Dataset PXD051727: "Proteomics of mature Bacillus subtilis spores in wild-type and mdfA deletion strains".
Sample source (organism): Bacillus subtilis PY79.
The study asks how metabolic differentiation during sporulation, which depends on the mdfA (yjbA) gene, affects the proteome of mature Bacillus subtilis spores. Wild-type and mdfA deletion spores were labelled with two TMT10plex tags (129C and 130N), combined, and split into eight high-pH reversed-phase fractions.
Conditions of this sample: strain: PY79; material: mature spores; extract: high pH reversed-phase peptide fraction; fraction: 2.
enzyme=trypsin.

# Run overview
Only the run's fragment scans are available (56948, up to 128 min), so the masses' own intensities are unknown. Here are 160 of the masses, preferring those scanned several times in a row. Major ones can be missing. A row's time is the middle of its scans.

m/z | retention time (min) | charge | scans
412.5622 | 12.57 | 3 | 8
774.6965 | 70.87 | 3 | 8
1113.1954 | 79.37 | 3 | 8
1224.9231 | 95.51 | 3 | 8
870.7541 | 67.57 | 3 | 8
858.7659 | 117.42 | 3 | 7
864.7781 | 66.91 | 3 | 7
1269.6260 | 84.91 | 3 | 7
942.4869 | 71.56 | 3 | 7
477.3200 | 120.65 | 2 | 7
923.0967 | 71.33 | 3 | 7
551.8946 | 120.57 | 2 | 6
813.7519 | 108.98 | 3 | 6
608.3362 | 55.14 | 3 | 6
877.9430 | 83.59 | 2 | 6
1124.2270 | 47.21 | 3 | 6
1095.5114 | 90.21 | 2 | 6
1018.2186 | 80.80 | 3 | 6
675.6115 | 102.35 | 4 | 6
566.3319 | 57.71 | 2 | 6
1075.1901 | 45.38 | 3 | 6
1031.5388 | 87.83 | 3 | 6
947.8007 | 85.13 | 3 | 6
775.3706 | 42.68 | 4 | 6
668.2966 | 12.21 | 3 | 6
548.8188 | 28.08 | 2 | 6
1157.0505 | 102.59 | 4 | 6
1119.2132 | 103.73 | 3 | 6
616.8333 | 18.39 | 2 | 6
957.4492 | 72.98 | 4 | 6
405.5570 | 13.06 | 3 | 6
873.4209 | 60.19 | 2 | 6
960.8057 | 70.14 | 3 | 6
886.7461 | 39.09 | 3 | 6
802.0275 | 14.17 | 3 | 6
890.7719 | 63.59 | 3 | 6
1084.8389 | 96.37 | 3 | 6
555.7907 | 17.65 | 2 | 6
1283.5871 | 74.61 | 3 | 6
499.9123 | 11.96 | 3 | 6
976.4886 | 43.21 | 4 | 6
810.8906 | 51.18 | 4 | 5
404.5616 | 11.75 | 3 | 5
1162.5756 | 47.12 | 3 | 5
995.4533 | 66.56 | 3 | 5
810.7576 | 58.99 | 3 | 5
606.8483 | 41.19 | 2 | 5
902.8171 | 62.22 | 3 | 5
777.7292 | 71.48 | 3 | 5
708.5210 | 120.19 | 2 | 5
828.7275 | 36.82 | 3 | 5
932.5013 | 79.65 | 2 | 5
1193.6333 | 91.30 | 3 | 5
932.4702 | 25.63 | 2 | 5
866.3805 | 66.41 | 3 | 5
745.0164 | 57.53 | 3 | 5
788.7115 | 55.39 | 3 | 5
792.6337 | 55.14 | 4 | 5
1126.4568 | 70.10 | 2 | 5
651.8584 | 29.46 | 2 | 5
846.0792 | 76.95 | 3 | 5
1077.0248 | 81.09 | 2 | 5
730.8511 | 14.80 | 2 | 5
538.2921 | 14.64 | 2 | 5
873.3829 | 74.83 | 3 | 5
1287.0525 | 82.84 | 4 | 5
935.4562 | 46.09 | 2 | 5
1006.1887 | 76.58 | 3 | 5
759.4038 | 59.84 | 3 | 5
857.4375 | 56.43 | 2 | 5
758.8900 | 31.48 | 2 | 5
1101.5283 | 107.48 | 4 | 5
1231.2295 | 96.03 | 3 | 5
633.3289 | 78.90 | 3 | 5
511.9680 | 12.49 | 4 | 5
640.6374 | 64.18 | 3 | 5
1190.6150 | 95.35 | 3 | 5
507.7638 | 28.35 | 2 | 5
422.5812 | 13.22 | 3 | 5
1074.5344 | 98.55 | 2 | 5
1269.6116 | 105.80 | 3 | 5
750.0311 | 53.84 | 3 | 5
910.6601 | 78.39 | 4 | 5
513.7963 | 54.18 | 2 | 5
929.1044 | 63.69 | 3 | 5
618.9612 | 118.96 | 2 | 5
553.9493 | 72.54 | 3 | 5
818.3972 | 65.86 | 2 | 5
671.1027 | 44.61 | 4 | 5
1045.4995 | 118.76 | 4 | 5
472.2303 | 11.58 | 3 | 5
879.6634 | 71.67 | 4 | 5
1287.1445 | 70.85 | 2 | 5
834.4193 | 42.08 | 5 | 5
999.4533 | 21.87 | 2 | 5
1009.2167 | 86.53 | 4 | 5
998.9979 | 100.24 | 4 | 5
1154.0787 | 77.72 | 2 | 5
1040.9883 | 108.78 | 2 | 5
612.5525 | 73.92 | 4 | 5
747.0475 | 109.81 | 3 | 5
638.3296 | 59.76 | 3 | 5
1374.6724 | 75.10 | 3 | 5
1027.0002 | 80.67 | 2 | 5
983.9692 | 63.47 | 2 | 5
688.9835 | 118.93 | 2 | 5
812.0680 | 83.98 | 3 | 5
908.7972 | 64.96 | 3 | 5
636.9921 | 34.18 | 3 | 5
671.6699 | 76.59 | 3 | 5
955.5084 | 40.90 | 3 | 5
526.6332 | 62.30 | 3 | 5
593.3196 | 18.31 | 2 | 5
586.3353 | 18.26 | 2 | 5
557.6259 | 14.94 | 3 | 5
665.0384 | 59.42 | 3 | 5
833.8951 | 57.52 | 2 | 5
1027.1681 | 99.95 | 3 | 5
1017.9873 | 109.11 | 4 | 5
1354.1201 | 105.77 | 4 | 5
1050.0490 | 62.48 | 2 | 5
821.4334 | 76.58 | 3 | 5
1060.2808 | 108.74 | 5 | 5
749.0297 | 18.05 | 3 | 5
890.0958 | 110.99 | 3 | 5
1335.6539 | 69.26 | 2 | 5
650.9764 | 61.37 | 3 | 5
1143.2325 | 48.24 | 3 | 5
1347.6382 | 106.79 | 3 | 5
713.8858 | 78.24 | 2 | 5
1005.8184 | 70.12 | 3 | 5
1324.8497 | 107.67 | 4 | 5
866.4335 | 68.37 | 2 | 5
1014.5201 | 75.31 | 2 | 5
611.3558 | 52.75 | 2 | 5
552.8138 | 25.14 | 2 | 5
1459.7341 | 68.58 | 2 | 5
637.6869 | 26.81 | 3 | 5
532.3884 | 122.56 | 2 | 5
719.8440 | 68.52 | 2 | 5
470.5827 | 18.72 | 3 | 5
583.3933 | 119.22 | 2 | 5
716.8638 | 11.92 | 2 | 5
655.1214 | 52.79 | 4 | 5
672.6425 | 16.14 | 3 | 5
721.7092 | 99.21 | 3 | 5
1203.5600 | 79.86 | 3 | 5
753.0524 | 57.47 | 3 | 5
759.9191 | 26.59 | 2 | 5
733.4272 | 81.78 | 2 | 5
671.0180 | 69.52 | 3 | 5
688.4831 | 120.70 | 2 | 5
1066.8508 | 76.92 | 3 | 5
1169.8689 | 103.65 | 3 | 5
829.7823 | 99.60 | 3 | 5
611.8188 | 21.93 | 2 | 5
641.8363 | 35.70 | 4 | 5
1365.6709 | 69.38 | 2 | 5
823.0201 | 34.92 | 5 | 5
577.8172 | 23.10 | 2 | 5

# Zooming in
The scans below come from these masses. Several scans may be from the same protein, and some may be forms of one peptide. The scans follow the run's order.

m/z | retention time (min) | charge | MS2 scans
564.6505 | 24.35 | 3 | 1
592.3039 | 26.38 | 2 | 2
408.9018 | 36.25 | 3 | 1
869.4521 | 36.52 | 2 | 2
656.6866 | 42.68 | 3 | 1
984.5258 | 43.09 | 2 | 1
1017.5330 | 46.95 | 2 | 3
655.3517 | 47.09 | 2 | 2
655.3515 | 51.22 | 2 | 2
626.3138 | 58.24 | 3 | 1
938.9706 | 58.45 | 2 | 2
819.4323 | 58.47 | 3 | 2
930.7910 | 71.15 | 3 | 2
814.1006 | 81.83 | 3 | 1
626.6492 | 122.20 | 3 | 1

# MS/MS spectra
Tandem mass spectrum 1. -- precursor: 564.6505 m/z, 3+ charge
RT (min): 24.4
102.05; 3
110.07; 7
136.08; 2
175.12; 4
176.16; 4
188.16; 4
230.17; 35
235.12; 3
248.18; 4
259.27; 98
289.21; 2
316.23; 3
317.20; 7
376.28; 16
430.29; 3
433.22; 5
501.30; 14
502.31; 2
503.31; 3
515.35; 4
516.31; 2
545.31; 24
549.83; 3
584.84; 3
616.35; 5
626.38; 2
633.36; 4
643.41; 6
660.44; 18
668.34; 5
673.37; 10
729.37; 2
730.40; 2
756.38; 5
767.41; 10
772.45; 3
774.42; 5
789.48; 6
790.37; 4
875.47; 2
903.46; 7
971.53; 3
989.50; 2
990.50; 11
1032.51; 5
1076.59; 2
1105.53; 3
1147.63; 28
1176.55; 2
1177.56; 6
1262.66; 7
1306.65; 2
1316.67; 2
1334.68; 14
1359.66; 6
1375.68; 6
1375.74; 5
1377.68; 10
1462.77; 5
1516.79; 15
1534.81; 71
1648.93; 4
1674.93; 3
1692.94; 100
Assignments: imm E at 102.05 | cleaved tag at 230.17 | a1 at 289.21 | b1 at 317.20 | y1 at 376.28 | b2 at 430.29 | y2-NH3 at 515.35 | b3 at 545.31 | b4 at 616.35 | y3-NH3 at 643.41 | y3 at 660.44 | b5 at 673.37 | y4-NH3 at 772.45 | b6 at 774.42 | y4 at 789.48 | a7 at 875.47 | b7 at 903.46 | b8 at 1032.51 | y7 at 1076.59 | y8 at 1147.63 | y9 at 1262.66 | b10 at 1316.67 | y10 at 1375.74
Top candidate: [+229.1629]-SIDAGTEEQRK[+229.1629]
Certainty: confident, 99%
Source protein: Histidinol dehydrogenase (hisD, O34651)

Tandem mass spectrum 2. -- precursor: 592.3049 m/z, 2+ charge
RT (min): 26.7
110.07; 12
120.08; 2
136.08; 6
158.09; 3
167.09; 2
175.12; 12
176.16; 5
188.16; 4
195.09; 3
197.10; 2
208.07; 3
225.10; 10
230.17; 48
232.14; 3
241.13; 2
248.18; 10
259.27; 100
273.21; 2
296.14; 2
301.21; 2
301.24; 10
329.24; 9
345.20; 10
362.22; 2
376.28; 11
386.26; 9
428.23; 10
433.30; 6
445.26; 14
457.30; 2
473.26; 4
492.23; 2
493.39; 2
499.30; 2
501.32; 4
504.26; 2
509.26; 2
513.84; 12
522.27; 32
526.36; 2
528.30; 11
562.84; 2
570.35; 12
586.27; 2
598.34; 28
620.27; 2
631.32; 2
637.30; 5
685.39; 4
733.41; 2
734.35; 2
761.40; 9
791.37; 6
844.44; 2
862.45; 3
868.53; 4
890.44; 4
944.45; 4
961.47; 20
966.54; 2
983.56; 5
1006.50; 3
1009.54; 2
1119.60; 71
Assignments: imm Y at 136.08 | y1-NH3 at 158.09 | y1 at 175.12 | cleaved tag at 230.17 | a1 at 301.24 | b1 at 329.24 | b2 at 386.26 | y4-CH4SO at 522.27 | a4 at 570.35 | y4 at 586.27 | b4 at 598.34 | y5-CH4SO at 637.30 | a5 at 733.41 | y6-CH4SO at 734.35 | b5 at 761.40 | y7-CH4SO at 791.37 | b6-H2O at 844.44 | b6 at 862.45
Top candidate: [+229.1629]-VGPN[+0.9840]YTM[+15.9949]R
Certainty: confident, 98%
Source protein: NAD-dependent malic enzyme 1 (mleA, P54572)

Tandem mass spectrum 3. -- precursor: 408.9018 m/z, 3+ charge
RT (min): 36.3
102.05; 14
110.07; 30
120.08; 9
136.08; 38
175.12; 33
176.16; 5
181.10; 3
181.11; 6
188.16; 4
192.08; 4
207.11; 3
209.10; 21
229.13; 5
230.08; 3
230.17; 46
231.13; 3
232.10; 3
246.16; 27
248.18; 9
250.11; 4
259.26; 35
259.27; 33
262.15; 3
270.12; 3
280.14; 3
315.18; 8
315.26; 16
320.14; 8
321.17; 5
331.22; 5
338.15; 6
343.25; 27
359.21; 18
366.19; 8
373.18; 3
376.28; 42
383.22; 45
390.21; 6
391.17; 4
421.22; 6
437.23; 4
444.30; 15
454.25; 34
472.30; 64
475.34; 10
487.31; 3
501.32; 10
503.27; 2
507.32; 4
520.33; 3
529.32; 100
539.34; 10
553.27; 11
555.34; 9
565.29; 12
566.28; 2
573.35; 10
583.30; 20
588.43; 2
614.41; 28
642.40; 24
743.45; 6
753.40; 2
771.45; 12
Assignments: imm E at 102.05 | imm H at 110.07 | y1 at 175.12 | AH-CO internal at 181.11 | AH internal at 209.10 | y2-NH3 at 229.13 | cleaved tag at 230.17 | y2 at 246.16 | AHA internal at 280.14 | a1 at 315.26 | EAH-H2O internal at 320.14 | EAH internal at 338.15 | b1 at 343.25 | y3-NH3 at 366.19 | y3 at 383.22 | y4-NH3 at 437.23 | a2 at 444.30 | y4 at 454.25 | b2 at 472.30 | a3 at 501.32 | b3 at 529.32 | y5-H2O at 565.29 | y5 at 583.30 | a4 at 614.41 | b4 at 642.40 | a5 at 743.45 | y7 at 753.40 | b5 at 771.45
Top candidate: [+229.1629]-LEGLEAHAR
Certainty: confident, 99%
Source protein: Histidinol dehydrogenase (hisD, O34651)

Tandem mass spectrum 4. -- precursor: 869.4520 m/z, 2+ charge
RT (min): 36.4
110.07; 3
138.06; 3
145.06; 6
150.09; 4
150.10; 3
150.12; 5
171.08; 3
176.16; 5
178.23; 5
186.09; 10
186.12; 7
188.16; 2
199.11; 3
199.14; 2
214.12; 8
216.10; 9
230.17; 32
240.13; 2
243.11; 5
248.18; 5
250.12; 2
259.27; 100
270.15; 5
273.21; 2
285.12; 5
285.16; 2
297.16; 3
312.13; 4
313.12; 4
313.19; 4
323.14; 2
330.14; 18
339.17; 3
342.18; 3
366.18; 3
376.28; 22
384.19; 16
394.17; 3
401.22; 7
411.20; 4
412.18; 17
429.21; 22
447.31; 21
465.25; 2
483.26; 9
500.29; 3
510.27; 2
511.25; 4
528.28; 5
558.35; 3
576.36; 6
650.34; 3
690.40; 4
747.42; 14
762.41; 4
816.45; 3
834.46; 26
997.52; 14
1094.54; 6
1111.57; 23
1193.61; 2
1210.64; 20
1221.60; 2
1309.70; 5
Assignments: b2 at 145.06 | AN internal at 186.09 | NV-CO internal at 186.12 | VV internal at 199.14 | NV internal at 214.12 | b3 at 216.10 | cleaved tag at 230.17 | GAN internal at 243.11 | ANV internal at 285.16 | b4-H2O at 312.13 | b4-NH3 at 313.12 | NVV internal at 313.19 | b4 at 330.14 | GANV internal at 342.18 | y1 at 376.28 | a5 at 401.22 | b5-H2O at 411.20 | b5-NH3 at 412.18 | b5 at 429.21 | y2 at 447.31 | a6 at 500.29 | b6-H2O at 510.27 | b6-NH3 at 511.25 | b6 at 528.28 | y3-H2O at 558.35 | y3 at 576.36 | y4 at 690.40 | y5 at 747.42 | y6-H2O at 816.45 | y6 at 834.46 | y7 at 997.52 | y8-NH3 at 1094.54 | y8 at 1111.57 | y9-NH3 at 1193.61 | y9 at 1210.64 | y10 at 1309.70
Top candidate: SGANVVVNYSGNEAK[+229.1629]
Certainty: confident, 99%
Source protein: 3-oxoacyl-[acyl-carrier-protein] reductase FabG (fabG, P51831)

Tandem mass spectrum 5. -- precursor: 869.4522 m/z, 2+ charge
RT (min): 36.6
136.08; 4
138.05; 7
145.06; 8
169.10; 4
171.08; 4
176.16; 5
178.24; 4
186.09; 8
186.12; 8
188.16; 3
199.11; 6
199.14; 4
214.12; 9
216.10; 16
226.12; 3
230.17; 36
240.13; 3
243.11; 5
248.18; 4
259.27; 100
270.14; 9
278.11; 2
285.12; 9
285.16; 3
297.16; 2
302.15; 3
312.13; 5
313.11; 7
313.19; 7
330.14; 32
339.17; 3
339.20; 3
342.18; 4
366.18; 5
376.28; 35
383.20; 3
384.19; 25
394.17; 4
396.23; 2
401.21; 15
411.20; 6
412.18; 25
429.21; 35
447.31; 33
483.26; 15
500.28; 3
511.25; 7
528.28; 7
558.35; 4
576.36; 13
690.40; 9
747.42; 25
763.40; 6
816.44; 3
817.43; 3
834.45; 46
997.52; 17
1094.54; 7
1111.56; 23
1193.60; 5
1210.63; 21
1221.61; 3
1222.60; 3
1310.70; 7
Same precursor as scan 4 and at about the same time. The peaks in common include that scan's y2, y3, y4, y5, y6, y7, y8 and y9.
Assignments: imm Y at 136.08 | b2 at 145.06 | AN internal at 186.09 | NV-CO internal at 186.12 | VV internal at 199.14 | NV internal at 214.12 | b3 at 216.10 | cleaved tag at 230.17 | GAN internal at 243.11 | NY internal at 278.11 | ANV internal at 285.16 | a4 at 302.15 | b4-H2O at 312.13 | b4-NH3 at 313.11 | NVV internal at 313.19 | b4 at 330.14 | GANV internal at 342.18 | y1 at 376.28 | a5 at 401.21 | b5-H2O at 411.20 | b5-NH3 at 412.18 | b5 at 429.21 | y2 at 447.31 | a6 at 500.28 | b6-NH3 at 511.25 | b6 at 528.28 | y3-H2O at 558.35 | y3 at 576.36 | y4 at 690.40 | y5 at 747.42 | y6-H2O at 816.44 | y6-NH3 at 817.43 | y6 at 834.45 | y7 at 997.52 | y8-NH3 at 1094.54 | y8 at 1111.56 | y9-NH3 at 1193.60 | y9 at 1210.63
Top candidate: SGANVVVNYSGNEAK[+229.1629]
Certainty: confident, 99%
Source protein: 3-oxoacyl-[acyl-carrier-protein] reductase FabG (fabG, P51831)

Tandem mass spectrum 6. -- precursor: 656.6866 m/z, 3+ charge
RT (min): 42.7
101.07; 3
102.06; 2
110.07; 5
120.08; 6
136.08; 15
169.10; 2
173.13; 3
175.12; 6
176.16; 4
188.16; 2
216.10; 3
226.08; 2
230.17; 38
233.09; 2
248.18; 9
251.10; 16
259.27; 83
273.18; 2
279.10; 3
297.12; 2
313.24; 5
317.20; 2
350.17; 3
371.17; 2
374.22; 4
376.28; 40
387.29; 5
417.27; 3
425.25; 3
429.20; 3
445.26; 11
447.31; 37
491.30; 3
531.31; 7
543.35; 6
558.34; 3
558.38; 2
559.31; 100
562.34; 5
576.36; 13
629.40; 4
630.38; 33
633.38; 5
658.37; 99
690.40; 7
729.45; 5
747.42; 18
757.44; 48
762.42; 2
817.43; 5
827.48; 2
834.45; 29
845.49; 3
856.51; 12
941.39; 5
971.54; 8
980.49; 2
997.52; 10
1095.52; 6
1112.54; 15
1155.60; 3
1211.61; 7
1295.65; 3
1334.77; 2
Against scan 5, the neutral mass is about 230.15 Da heavier. Recurring here: that scan's y1, y2, y3, y4, y5, y6 and y7.
Assignments: imm E at 102.06 | imm Y at 136.08 | cleaved tag at 230.17 | YS-H2O internal at 233.09 | YS internal at 251.10 | N[+0.9840]Y internal at 279.10 | b1 at 317.20 | b2 at 374.22 | y1 at 376.28 | a3 at 417.27 | b3 at 445.26 | y2 at 447.31 | a4 at 531.31 | y3-H2O at 558.34 | b4 at 559.31 | y3 at 576.36 | a5 at 630.38 | b5 at 658.37 | y4 at 690.40 | a6 at 729.45 | y5 at 747.42 | b6 at 757.44 | y6-NH3 at 817.43 | y6 at 834.45 | b7 at 856.51 | b8 at 971.54 | y7-NH3 at 980.49 | y7 at 997.52 | y8-NH3 at 1095.52 | y8 at 1112.54 | y9 at 1211.61
Top candidate: [+229.1629]-SGANVVVN[+0.9840]YSGNEAK[+229.1629]
Certainty: confident, 99%
Source protein: 3-oxoacyl-[acyl-carrier-protein] reductase FabG (fabG, P51831)

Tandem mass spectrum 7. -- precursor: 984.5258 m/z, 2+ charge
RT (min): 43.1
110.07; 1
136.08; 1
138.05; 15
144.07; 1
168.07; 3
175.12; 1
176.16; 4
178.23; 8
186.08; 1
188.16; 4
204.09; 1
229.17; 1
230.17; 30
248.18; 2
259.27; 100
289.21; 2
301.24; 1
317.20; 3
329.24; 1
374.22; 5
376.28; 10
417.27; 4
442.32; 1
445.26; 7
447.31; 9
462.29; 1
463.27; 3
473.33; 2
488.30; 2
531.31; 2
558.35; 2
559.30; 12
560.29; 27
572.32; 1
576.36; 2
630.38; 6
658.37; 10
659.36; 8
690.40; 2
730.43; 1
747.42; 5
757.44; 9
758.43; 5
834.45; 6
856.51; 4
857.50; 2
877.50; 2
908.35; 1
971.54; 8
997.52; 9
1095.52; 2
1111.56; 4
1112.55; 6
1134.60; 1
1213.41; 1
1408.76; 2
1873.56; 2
Same neutral mass as scan 6, at another charge and at about the same time. Recurring here: that scan's y1, y2, y3, y4, y5, y6, y7 and y8.
Assignments: imm Y at 136.08 | cleaved tag at 230.17 | a1 at 289.21 | b1 at 317.20 | b2 at 374.22 | y1 at 376.28 | a3 at 417.27 | b3 at 445.26 | y2 at 447.31 | a4 at 531.31 | y3-H2O at 558.35 | b4 at 559.30 | y3 at 576.36 | a5 at 630.38 | b5 at 658.37 | y4 at 690.40 | y5 at 747.42 | b6 at 757.44 | y6 at 834.45 | b7 at 856.51 | b8 at 971.54 | y7 at 997.52 | y8-NH3 at 1095.52 | y8 at 1112.55 | b9 at 1134.60
Top candidate: [+229.1629]-SGANVVVN[+0.9840]YSGNEAK[+229.1629]
Certainty: likely, 70%
Runners-up: [+229.1629]-SGAN[+0.9840]VVVNYSGNEAK[+229.1629], unlikely, 30%
Source protein: 3-oxoacyl-[acyl-carrier-protein] reductase FabG (fabG, P51831)

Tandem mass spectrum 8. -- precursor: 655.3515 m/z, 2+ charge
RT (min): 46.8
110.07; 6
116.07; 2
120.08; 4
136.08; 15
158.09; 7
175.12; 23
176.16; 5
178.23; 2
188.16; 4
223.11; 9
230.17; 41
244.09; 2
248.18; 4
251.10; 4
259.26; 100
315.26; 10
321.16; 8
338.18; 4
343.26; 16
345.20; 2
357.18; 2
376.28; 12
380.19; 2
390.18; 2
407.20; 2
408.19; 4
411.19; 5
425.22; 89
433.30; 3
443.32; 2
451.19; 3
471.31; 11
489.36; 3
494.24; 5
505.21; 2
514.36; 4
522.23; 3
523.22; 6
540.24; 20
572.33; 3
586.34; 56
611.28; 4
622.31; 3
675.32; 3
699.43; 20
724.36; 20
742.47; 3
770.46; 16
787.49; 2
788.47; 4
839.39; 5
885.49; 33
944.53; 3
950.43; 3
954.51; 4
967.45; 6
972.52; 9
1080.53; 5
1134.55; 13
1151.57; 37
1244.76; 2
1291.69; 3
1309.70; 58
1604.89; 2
Assignments: imm Y at 136.08 | y1-NH3 at 158.09 | y1 at 175.12 | cleaved tag at 230.17 | a1 at 315.26 | y2-NH3 at 321.16 | y2 at 338.18 | b1 at 343.26 | INE internal at 357.18 | y3-H2O at 407.20 | y3-NH3 at 408.19 | y3 at 425.22 | b6 at 885.49 | a7 at 944.53 | y8-NH3 at 950.43 | b7-H2O at 954.51 | y8 at 967.45 | b7 at 972.52 | precursor at 1309.70
Top candidate: [+229.1629]-IADINESYR
Certainty: possible, 55%
Source protein: CDP-glycerol glycerophosphotransferase family protein (B4122_1854, A0A165AQ41), if the peptide is right

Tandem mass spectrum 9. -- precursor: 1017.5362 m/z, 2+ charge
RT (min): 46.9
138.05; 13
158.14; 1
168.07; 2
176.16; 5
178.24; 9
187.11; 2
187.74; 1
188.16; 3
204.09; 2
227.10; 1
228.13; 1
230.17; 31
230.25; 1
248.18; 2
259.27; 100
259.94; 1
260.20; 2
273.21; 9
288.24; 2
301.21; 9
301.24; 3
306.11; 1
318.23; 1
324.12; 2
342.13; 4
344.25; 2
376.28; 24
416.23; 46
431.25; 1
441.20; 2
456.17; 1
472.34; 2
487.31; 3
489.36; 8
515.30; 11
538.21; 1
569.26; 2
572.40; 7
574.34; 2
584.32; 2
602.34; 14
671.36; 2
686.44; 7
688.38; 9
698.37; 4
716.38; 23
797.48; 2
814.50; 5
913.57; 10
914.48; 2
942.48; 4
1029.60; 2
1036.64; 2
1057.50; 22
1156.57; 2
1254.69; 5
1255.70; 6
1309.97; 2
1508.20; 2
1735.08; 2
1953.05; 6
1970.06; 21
Assignments: cleaved tag at 230.17 | a1 at 273.21 | b1 at 301.21 | PED-H2O internal at 324.12 | PED internal at 342.13 | y1 at 376.28 | b2 at 416.23 | PEDV internal at 441.20 | NPED internal at 456.17 | y2-NH3 at 472.34 | a3 at 487.31 | y2 at 489.36 | b3 at 515.30 | PEDVQ internal at 569.26 | y3-CH4SO at 572.40 | a4 at 574.34 | b4-H2O at 584.32 | b4 at 602.34 | y4-CH4SO at 686.44 | a5 at 688.38 | b5-H2O at 698.37 | b5 at 716.38 | y5-CH4SO at 814.50 | y6-CH4SO at 913.57 | a7 at 914.48 | b7 at 942.48 | b8 at 1057.50 | b9 at 1156.57 | y9-CH4SO at 1254.69 | y9-CH4SO 13C at 1255.70
Top candidate: [+229.1629]-ADVSNPEDVQNM[+15.9949]IK[+229.1629]
Certainty: confident, 99%
Source protein: 3-oxoacyl-[acyl-carrier-protein] reductase FabG (fabG, P51831)

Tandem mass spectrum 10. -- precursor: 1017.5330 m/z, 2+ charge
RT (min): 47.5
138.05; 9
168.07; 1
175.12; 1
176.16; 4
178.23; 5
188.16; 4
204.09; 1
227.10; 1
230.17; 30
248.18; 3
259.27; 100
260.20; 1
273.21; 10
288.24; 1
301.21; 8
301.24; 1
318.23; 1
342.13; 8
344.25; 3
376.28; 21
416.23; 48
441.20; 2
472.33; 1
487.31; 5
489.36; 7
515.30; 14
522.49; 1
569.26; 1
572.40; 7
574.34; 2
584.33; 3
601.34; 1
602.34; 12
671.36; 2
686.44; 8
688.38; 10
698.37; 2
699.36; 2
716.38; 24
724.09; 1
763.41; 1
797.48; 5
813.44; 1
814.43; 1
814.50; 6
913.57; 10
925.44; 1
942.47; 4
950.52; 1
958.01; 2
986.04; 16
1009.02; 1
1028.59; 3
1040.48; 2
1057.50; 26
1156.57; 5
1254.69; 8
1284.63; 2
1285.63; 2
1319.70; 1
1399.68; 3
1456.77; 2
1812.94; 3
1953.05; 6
The same precursor as scan 9. Shared peaks include scan 9's b3, b4, b5, b7, b8, b9, y1 and y2.
Assignments: PE internal at 227.10 | cleaved tag at 230.17 | a1 at 273.21 | b1 at 301.21 | PED internal at 342.13 | y1 at 376.28 | b2 at 416.23 | PEDV internal at 441.20 | a3 at 487.31 | y2 at 489.36 | b3 at 515.30 | PEDVQ internal at 569.26 | y3-CH4SO at 572.40 | a4 at 574.34 | b4-H2O at 584.33 | b4 at 602.34 | y4-CH4SO at 686.44 | a5 at 688.38 | b5-H2O at 698.37 | b5 at 716.38 | b6 at 813.44 | y5-CH4SO at 814.50 | y6-CH4SO at 913.57 | b7-NH3 at 925.44 | b7 at 942.47 | precursor-NH3²⁺ at 1009.02 | y7-CH4SO at 1028.59 | b8-NH3 at 1040.48 | b8 at 1057.50 | b9 at 1156.57 | y9-CH4SO at 1254.69 | b10 at 1284.63 | b10 13C at 1285.63
Top candidate: [+229.1629]-ADVSNPEDVQNM[+15.9949]IK[+229.1629]
Certainty: confident, 99%
Source protein: 3-oxoacyl-[acyl-carrier-protein] reductase FabG (fabG, P51831)

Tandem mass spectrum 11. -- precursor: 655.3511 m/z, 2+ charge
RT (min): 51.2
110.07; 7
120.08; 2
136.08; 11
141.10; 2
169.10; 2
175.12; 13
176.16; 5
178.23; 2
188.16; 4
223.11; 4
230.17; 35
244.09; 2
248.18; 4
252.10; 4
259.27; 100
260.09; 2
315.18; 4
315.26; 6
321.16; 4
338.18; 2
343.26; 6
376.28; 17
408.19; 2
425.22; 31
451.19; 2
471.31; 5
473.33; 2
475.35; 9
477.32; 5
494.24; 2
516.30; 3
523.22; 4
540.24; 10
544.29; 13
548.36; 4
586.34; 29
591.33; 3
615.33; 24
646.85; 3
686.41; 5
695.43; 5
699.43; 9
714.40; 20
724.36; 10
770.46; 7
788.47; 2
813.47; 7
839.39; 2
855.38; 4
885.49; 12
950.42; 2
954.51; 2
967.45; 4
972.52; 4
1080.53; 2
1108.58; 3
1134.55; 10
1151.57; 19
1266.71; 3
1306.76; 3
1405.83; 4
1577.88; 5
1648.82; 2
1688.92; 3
Assignments: imm Y at 136.08 | y1 at 175.12 | cleaved tag at 230.17 | a1 at 315.26 | y2-NH3 at 321.16 | y2 at 338.18 | b1 at 343.26 | y3-NH3 at 408.19 | y3 at 425.22 | b6 at 885.49 | y8-NH3 at 950.42 | b7-H2O at 954.51 | y8 at 967.45 | b7 at 972.52
Top candidate: [+229.1629]-IADINESYR
Certainty: possible, 55%
Source protein: CDP-glycerol glycerophosphotransferase family protein (B4122_1854, A0A165AQ41), if the peptide is right
Probably mixed in: [+229.1629]-AGGEAVVVQGDVTK[+229.1629]EEDVK[+229.1629], charge 4, m/z 655.12; its peaks: y1 at 376.28 | y2 at 475.35 | b4 at 544.29 | b5 at 615.33 | b6 at 714.40 | b7 at 813.47 | y7 at 1306.76 | y8 at 1405.83 | y10 at 1577.88

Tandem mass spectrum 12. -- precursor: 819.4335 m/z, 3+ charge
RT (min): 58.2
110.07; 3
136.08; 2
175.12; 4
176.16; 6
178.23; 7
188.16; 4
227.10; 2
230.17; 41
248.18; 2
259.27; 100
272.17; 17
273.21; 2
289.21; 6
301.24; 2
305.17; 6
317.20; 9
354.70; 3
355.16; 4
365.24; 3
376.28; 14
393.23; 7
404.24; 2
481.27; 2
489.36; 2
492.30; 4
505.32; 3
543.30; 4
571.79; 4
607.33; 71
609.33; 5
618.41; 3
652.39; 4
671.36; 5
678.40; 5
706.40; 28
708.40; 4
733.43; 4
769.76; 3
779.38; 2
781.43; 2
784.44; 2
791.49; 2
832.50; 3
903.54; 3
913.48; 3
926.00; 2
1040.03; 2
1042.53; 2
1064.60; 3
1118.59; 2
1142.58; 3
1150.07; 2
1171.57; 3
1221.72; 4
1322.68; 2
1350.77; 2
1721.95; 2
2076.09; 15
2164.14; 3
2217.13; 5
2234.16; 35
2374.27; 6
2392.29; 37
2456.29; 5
Assignments: cleaved tag at 230.17 | a1 at 289.21 | b1 at 317.20 | y1 at 376.28 | y2 at 505.32 | b3 at 543.30 | y3 at 652.39 | b4 at 671.36 | y4 at 781.43 | b5 at 784.44 | b6 at 913.48 | b7 at 1042.53 | b8 at 1171.57 | y6-CH4SO at 1221.72 | y7-CH4SO at 1350.77 | y10-CH4SO at 1721.95 | y13-CH4SO at 2076.09 | precursor at 2456.29
Top candidate: [+229.1629]-SPEQIEEEM[+15.9949]K[+229.1629]EFEK[+229.1629]
Certainty: probable, 90%
Source protein: Carboxylesterase (est, O32232)

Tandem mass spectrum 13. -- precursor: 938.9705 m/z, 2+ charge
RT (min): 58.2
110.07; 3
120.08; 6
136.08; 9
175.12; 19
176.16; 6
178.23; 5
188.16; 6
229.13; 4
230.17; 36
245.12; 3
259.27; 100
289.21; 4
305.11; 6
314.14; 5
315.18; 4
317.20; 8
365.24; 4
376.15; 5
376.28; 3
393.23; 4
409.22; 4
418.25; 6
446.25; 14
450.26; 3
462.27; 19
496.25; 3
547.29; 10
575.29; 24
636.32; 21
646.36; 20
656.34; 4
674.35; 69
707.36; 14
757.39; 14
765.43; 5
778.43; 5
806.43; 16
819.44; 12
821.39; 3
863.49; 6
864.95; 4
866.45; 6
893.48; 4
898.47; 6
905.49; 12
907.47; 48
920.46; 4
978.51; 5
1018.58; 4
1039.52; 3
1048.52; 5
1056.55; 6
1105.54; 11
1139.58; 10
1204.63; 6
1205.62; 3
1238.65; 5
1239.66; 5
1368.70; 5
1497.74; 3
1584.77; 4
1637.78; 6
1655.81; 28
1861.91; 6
Assignments: imm Y at 136.08 | y1 at 175.12 | y2-NH3 at 229.13 | cleaved tag at 230.17 | a1 at 289.21 | b1 at 317.20 | y3 at 409.22 | a2 at 418.25 | b2 at 446.25 | y4 at 496.25 | a3 at 547.29 | b3 at 575.29 | a4 at 646.36 | b4-H2O at 656.34 | b4 at 674.35 | b5-CH4SO at 757.39 | y7 at 765.43 | b5 at 821.39 | y8 at 893.48 | b6-CH4SO at 920.46 | y9-NH3 at 1039.52 | b7-CH4SO at 1048.52 | y9 at 1056.55 | b8-CH4SO at 1105.54 | y10-CH4SO at 1139.58 | y11-CH4SO at 1238.65 | y11-CH4SO 13C at 1239.66
Top candidate: [+229.1629]-SEEVM[+15.9949]YQGVLSYAR
Certainty: confident, 99%
Source protein: Carboxylesterase (est, O32232)

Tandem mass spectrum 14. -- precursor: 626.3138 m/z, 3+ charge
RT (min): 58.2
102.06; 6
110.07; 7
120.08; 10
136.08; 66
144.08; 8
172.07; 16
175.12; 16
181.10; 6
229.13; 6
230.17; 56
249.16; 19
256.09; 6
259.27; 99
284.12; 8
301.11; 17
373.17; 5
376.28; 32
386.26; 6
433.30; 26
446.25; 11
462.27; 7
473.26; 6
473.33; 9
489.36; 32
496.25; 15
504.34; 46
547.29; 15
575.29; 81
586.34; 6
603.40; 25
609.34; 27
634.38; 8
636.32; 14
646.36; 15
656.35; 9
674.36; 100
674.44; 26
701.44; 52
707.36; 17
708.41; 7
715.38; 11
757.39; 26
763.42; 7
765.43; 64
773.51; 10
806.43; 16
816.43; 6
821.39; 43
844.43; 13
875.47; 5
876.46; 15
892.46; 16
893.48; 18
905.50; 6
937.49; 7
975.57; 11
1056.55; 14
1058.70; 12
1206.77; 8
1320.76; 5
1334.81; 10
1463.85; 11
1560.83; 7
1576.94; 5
The same neutral mass as scan 13, at another charge and at about the same time. Recurring here: that scan's b3, b4, b5, y1, y4, y7, y8 and y9.
Assignments: imm E at 102.06 | imm Y at 136.08 | y1 at 175.12 | y2-NH3 at 229.13 | cleaved tag at 230.17 | b2 at 446.25 | y4 at 496.25 | a3 at 547.29 | b3 at 575.29 | y5 at 609.34 | a4 at 646.36 | b4-H2O at 656.35 | b4 at 674.36 | y6 at 708.41 | b5-CH4SO at 757.39 | y7 at 765.43 | b5 at 821.39 | y8-H2O at 875.47 | y8-NH3 at 876.46 | y8 at 893.48 | y9 at 1056.55
Top candidate: [+229.1629]-SEEVM[+15.9949]YQGVLSYAR
Certainty: confident, 99%
Source protein: Carboxylesterase (est, O32232)

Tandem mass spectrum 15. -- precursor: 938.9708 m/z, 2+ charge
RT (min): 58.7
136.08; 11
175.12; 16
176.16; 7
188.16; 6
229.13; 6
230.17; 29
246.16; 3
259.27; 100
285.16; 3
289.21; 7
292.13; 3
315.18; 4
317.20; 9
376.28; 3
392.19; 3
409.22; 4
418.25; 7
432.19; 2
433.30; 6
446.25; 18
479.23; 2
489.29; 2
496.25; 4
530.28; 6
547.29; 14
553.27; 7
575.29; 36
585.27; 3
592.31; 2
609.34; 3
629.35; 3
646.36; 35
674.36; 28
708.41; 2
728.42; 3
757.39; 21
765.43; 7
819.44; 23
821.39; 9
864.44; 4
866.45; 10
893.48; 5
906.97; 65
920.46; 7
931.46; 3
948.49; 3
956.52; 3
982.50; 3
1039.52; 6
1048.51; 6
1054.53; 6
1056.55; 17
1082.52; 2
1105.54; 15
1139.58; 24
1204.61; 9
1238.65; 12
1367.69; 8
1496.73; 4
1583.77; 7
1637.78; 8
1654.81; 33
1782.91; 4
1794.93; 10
The same precursor as scan 13. The peaks in common include scan 13's b4, b5, y1, y3, y4, y7, y8 and y9.
Assignments: imm Y at 136.08 | y1 at 175.12 | y2-NH3 at 229.13 | cleaved tag at 230.17 | y2 at 246.16 | QGV internal at 285.16 | a1 at 289.21 | b1 at 317.20 | y3-NH3 at 392.19 | y3 at 409.22 | a2 at 418.25 | b2 at 446.25 | y4-NH3 at 479.23 | y4 at 496.25 | a3 at 547.29 | b3 at 575.29 | y5-NH3 at 592.31 | y5 at 609.34 | a4 at 646.36 | b4 at 674.36 | y6 at 708.41 | b5-CH4SO at 757.39 | y7 at 765.43 | b5 at 821.39 | y8 at 893.48 | precursor-CH4SO²⁺ at 906.97 | b6-CH4SO at 920.46 | y9-NH3 at 1039.52 | b7-CH4SO at 1048.51 | y9 at 1056.55 | b8-CH4SO at 1105.54 | y10-CH4SO at 1139.58 | b9-CH4SO at 1204.61 | y11-CH4SO at 1238.65 | y12-CH4SO at 1367.69 | y13-CH4SO at 1496.73
Top candidate: [+229.1629]-SEEVM[+15.9949]YQGVLSYAR
Certainty: confident, 99%
Source protein: Carboxylesterase (est, O32232)

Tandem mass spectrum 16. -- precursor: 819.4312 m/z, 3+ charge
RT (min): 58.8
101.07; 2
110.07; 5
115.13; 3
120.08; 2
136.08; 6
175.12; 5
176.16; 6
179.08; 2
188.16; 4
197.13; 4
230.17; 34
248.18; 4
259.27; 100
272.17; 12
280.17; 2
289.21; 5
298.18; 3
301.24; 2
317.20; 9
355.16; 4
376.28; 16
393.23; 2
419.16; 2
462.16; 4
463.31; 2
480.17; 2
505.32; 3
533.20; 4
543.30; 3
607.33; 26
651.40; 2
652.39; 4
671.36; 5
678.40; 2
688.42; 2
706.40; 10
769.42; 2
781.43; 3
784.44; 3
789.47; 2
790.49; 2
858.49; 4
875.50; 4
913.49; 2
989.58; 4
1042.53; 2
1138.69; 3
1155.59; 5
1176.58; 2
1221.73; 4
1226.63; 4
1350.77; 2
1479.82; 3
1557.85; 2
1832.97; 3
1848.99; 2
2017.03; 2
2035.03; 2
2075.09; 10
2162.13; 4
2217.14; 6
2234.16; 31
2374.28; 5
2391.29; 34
Same precursor as scan 12. Shared peaks include that scan's b4, b5, b6, b7, y1, y2, y3 and y4.
Assignments: imm Q at 101.07 | imm F at 120.08 | cleaved tag at 230.17 | a1 at 289.21 | b1 at 317.20 | y1 at 376.28 | y2 at 505.32 | b3 at 543.30 | y3 at 652.39 | b4 at 671.36 | y4 at 781.43 | b5 at 784.44 | b6 at 913.49 | b7 at 1042.53 | y5 at 1138.69 | y6-CH4SO at 1221.73 | y7-CH4SO at 1350.77 | y8-CH4SO at 1479.82 | b13-CH4SO at 2017.03
Top candidate: [+229.1629]-SPEQIEEEM[+15.9949]K[+229.1629]EFEK[+229.1629]
Certainty: probable, 90%
Source protein: Carboxylesterase (est, O32232)

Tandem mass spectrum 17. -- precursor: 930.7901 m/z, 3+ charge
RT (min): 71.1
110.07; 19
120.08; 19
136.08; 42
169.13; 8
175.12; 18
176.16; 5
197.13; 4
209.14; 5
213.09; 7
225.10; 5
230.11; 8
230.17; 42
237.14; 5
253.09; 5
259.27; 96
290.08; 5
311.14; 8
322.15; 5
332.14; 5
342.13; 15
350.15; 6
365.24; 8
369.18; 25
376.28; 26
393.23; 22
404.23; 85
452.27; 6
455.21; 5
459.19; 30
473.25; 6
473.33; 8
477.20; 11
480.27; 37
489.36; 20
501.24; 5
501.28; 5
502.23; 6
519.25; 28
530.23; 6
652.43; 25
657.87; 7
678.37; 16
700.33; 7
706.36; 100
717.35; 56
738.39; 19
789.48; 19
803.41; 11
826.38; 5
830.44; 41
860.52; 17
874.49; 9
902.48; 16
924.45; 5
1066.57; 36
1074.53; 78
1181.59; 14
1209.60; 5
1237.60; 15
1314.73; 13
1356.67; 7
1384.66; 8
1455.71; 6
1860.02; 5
Assignments: imm H at 110.07 | imm F at 120.08 | imm Y at 136.08 | PV-CO internal at 169.13 | y1 at 175.12 | PV internal at 197.13 | HV-CO internal at 209.14 | PN[+0.9840] internal at 213.09 | N[+0.9840]H-CO internal at 225.10 | GTA internal at 230.11 | cleaved tag at 230.17 | HV internal at 237.14 | N[+0.9840]H internal at 253.09 | YF internal at 311.14 | PN[+0.9840]H internal at 350.15 | a1 at 365.24 | PVGD internal at 369.18 | b1 at 393.23 | y4 at 404.23 | a2 at 452.27 | b2 at 480.27 | y5-H2O at 501.24 | y5-NH3 at 502.23 | y5 at 519.25 | a4 at 678.37 | y7-NH3 at 700.33 | b4 at 706.36 | y7 at 717.35 | b5 at 803.41 | y8 at 830.44 | a6 at 874.49 | b6 at 902.48 | y10 at 1066.57 | b8 at 1074.53 | y11 at 1181.59 | a9 at 1209.60 | b9 at 1237.60 | a10 at 1356.67 | b10 at 1384.66 | b11 at 1455.71
Top candidate: [+229.1629]-YSPEPVGDYFAGPN[+0.9840]HVLPTN[+0.9840]GTAR
Certainty: confident, 99%
Source protein: Histidinol dehydrogenase (hisD, O34651)

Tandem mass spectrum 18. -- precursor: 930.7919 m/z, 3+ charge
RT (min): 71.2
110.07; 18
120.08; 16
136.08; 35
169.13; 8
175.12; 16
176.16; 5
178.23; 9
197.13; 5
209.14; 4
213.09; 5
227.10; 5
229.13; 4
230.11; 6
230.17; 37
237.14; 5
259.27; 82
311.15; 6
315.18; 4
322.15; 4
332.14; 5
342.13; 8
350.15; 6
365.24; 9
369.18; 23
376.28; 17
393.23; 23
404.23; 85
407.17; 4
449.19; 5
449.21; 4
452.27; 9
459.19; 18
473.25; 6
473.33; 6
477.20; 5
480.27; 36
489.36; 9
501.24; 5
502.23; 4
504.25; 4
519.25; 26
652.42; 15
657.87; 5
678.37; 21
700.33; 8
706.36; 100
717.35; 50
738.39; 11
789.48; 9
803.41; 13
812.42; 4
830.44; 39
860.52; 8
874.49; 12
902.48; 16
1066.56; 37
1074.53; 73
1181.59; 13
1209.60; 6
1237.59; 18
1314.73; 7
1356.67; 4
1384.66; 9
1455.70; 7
The same precursor as scan 17 and at about the same time. Recurring here: that scan's b11, y1, y4, y5, y7, y8, y10 and y11.
Assignments: imm H at 110.07 | imm F at 120.08 | imm Y at 136.08 | PV-CO internal at 169.13 | y1 at 175.12 | PV internal at 197.13 | HV-CO internal at 209.14 | PN[+0.9840] internal at 213.09 | PE internal at 227.10 | y2-NH3 at 229.13 | GTA internal at 230.11 | cleaved tag at 230.17 | HV internal at 237.14 | PN[+0.9840]H internal at 350.15 | a1 at 365.24 | PVGD internal at 369.18 | b1 at 393.23 | y4 at 404.23 | GPN[+0.9840]H internal at 407.17 | PN[+0.9840]HV internal at 449.21 | a2 at 452.27 | b2 at 480.27 | y5-H2O at 501.24 | y5-NH3 at 502.23 | y5 at 519.25 | a4 at 678.37 | y7-NH3 at 700.33 | b4 at 706.36 | y7 at 717.35 | b5 at 803.41 | y8-H2O at 812.42 | y8 at 830.44 | a6 at 874.49 | b6 at 902.48 | y10 at 1066.56 | b8 at 1074.53 | y11 at 1181.59 | a9 at 1209.60 | b9 at 1237.59 | a10 at 1356.67 | b10 at 1384.66 | b11 at 1455.70
Top candidate: [+229.1629]-YSPEPVGDYFAGPN[+0.9840]HVLPTN[+0.9840]GTAR
Certainty: confident, 98%
Source protein: Histidinol dehydrogenase (hisD, O34651)

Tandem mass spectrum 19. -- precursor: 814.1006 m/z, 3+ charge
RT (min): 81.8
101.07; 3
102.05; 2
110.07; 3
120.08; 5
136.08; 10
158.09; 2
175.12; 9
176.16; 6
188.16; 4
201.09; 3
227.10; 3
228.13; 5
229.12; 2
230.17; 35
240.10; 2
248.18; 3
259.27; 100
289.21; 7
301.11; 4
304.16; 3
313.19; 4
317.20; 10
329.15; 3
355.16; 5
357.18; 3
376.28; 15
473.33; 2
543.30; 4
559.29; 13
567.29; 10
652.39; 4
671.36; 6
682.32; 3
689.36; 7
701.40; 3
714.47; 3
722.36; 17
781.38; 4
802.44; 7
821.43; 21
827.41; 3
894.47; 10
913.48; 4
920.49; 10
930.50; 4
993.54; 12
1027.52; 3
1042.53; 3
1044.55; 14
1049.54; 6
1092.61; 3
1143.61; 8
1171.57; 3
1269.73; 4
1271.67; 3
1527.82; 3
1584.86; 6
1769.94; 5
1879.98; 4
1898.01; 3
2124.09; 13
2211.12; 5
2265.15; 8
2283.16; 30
Compared with scan 16, this peptide measures about 15.99 Da lighter. Recurring here: scan 16's b1, b3, b4, b6, b7, y1 and y3.
Assignments: imm Q at 101.07 | imm E at 102.05 | imm F at 120.08 | cleaved tag at 230.17 | a1 at 289.21 | b1 at 317.20 | PEQ internal at 355.16 | y1 at 376.28 | b3 at 543.30 | y3 at 652.39 | b4 at 671.36 | b10-H2O²⁺ at 821.43 | b6 at 913.48 | b7 at 1042.53 | b8 at 1171.57 | y6 at 1269.73 | y8 at 1527.82 | y10 at 1769.94 | y11-H2O at 1879.98 | y11 at 1898.01 | y13 at 2124.09
Top candidate: [+229.1629]-SPEQIEEEMK[+229.1629]EFEK[+229.1629]
Certainty: confident, 99%
Source protein: Carboxylesterase (est, O32232)

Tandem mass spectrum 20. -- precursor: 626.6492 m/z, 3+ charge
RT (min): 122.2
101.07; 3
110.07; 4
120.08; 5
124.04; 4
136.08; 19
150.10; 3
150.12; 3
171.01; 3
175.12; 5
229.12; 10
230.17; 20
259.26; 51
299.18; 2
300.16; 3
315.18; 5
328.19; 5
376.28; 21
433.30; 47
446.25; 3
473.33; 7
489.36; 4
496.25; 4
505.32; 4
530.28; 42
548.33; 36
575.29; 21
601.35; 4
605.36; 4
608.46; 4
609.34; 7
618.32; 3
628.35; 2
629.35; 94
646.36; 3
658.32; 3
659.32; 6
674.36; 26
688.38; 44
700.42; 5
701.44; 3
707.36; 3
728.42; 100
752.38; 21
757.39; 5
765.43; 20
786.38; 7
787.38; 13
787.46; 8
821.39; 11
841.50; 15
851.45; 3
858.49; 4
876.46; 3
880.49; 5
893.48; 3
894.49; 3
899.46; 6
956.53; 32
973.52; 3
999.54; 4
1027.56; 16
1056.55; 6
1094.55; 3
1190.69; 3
Assignments: imm Q at 101.07 | imm Y at 136.08 | y1 at 175.12 | cleaved tag at 230.17 | b2 at 446.25 | y4 at 496.25 | b3 at 575.29 | y5 at 609.34 | a4 at 646.36 | b4 at 674.36 | b5-CH4SO at 757.39 | y7 at 765.43 | b5 at 821.39 | y8-NH3 at 876.46 | y8 at 893.48 | y9 at 1056.55
Top candidate: [+229.1629]-SEEVM[+15.9949]YQGVLSYAR picked at isotope +1
Certainty: confident, 99%
Source protein: Carboxylesterase (est, O32232)

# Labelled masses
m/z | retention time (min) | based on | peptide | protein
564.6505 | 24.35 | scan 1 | [+229.1629]-SIDAGTEEQRK[+229.1629] | hisD
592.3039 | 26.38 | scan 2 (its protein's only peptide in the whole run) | [+229.1629]-VGPN[+0.9840]YTM[+15.9949]R | mleA (rests on one peptide)
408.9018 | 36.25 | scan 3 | [+229.1629]-LEGLEAHAR | hisD
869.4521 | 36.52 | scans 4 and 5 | SGANVVVNYSGNEAK[+229.1629] | fabG
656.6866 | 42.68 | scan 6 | [+229.1629]-SGANVVVN[+0.9840]YSGNEAK[+229.1629] | fabG
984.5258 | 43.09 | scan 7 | [+229.1629]-SGANVVVN[+0.9840]YSGNEAK[+229.1629] (site uncertain) | fabG
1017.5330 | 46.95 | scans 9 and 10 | [+229.1629]-ADVSNPEDVQNM[+15.9949]IK[+229.1629] | fabG
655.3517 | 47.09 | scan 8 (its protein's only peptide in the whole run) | [+229.1629]-IADINESYR (uncertain) | CDP-glycerol glycerophosphotransferase family protein (A0A165AQ41), if the peptide is right (rests on one peptide)
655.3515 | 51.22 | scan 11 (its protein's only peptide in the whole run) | [+229.1629]-IADINESYR (uncertain) | CDP-glycerol glycerophosphotransferase family protein (A0A165AQ41), if the peptide is right (rests on one peptide)
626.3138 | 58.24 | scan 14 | [+229.1629]-SEEVM[+15.9949]YQGVLSYAR | est
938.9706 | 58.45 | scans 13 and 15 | [+229.1629]-SEEVM[+15.9949]YQGVLSYAR | est
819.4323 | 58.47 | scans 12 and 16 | [+229.1629]-SPEQIEEEM[+15.9949]K[+229.1629]EFEK[+229.1629] | est
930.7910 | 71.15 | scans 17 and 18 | [+229.1629]-YSPEPVGDYFAGPN[+0.9840]HVLPTN[+0.9840]GTAR | hisD
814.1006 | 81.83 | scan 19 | [+229.1629]-SPEQIEEEMK[+229.1629]EFEK[+229.1629] | est
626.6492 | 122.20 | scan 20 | [+229.1629]-SEEVM[+15.9949]YQGVLSYAR picked at isotope +1 | est

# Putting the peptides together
- Scans 1, 3, 17 and 18: 3 peptides of Histidinol dehydrogenase (hisD, O34651). These scans cover residues 17-27, 348-371 and 408-416 of its 427 residues.
- Scans 4, 5, 6, 7, 9 and 10: 2 peptides of 3-oxoacyl-[acyl-carrier-protein] reductase FabG (fabG, P51831). These scans cover residues 27-41 and 61-74 of its 246 residues.
- Scans 12, 13, 14, 15, 16, 19 and 20: 2 peptides of Carboxylesterase (est, O32232). These scans cover residues 122-135 and 144-157 of its 246 residues.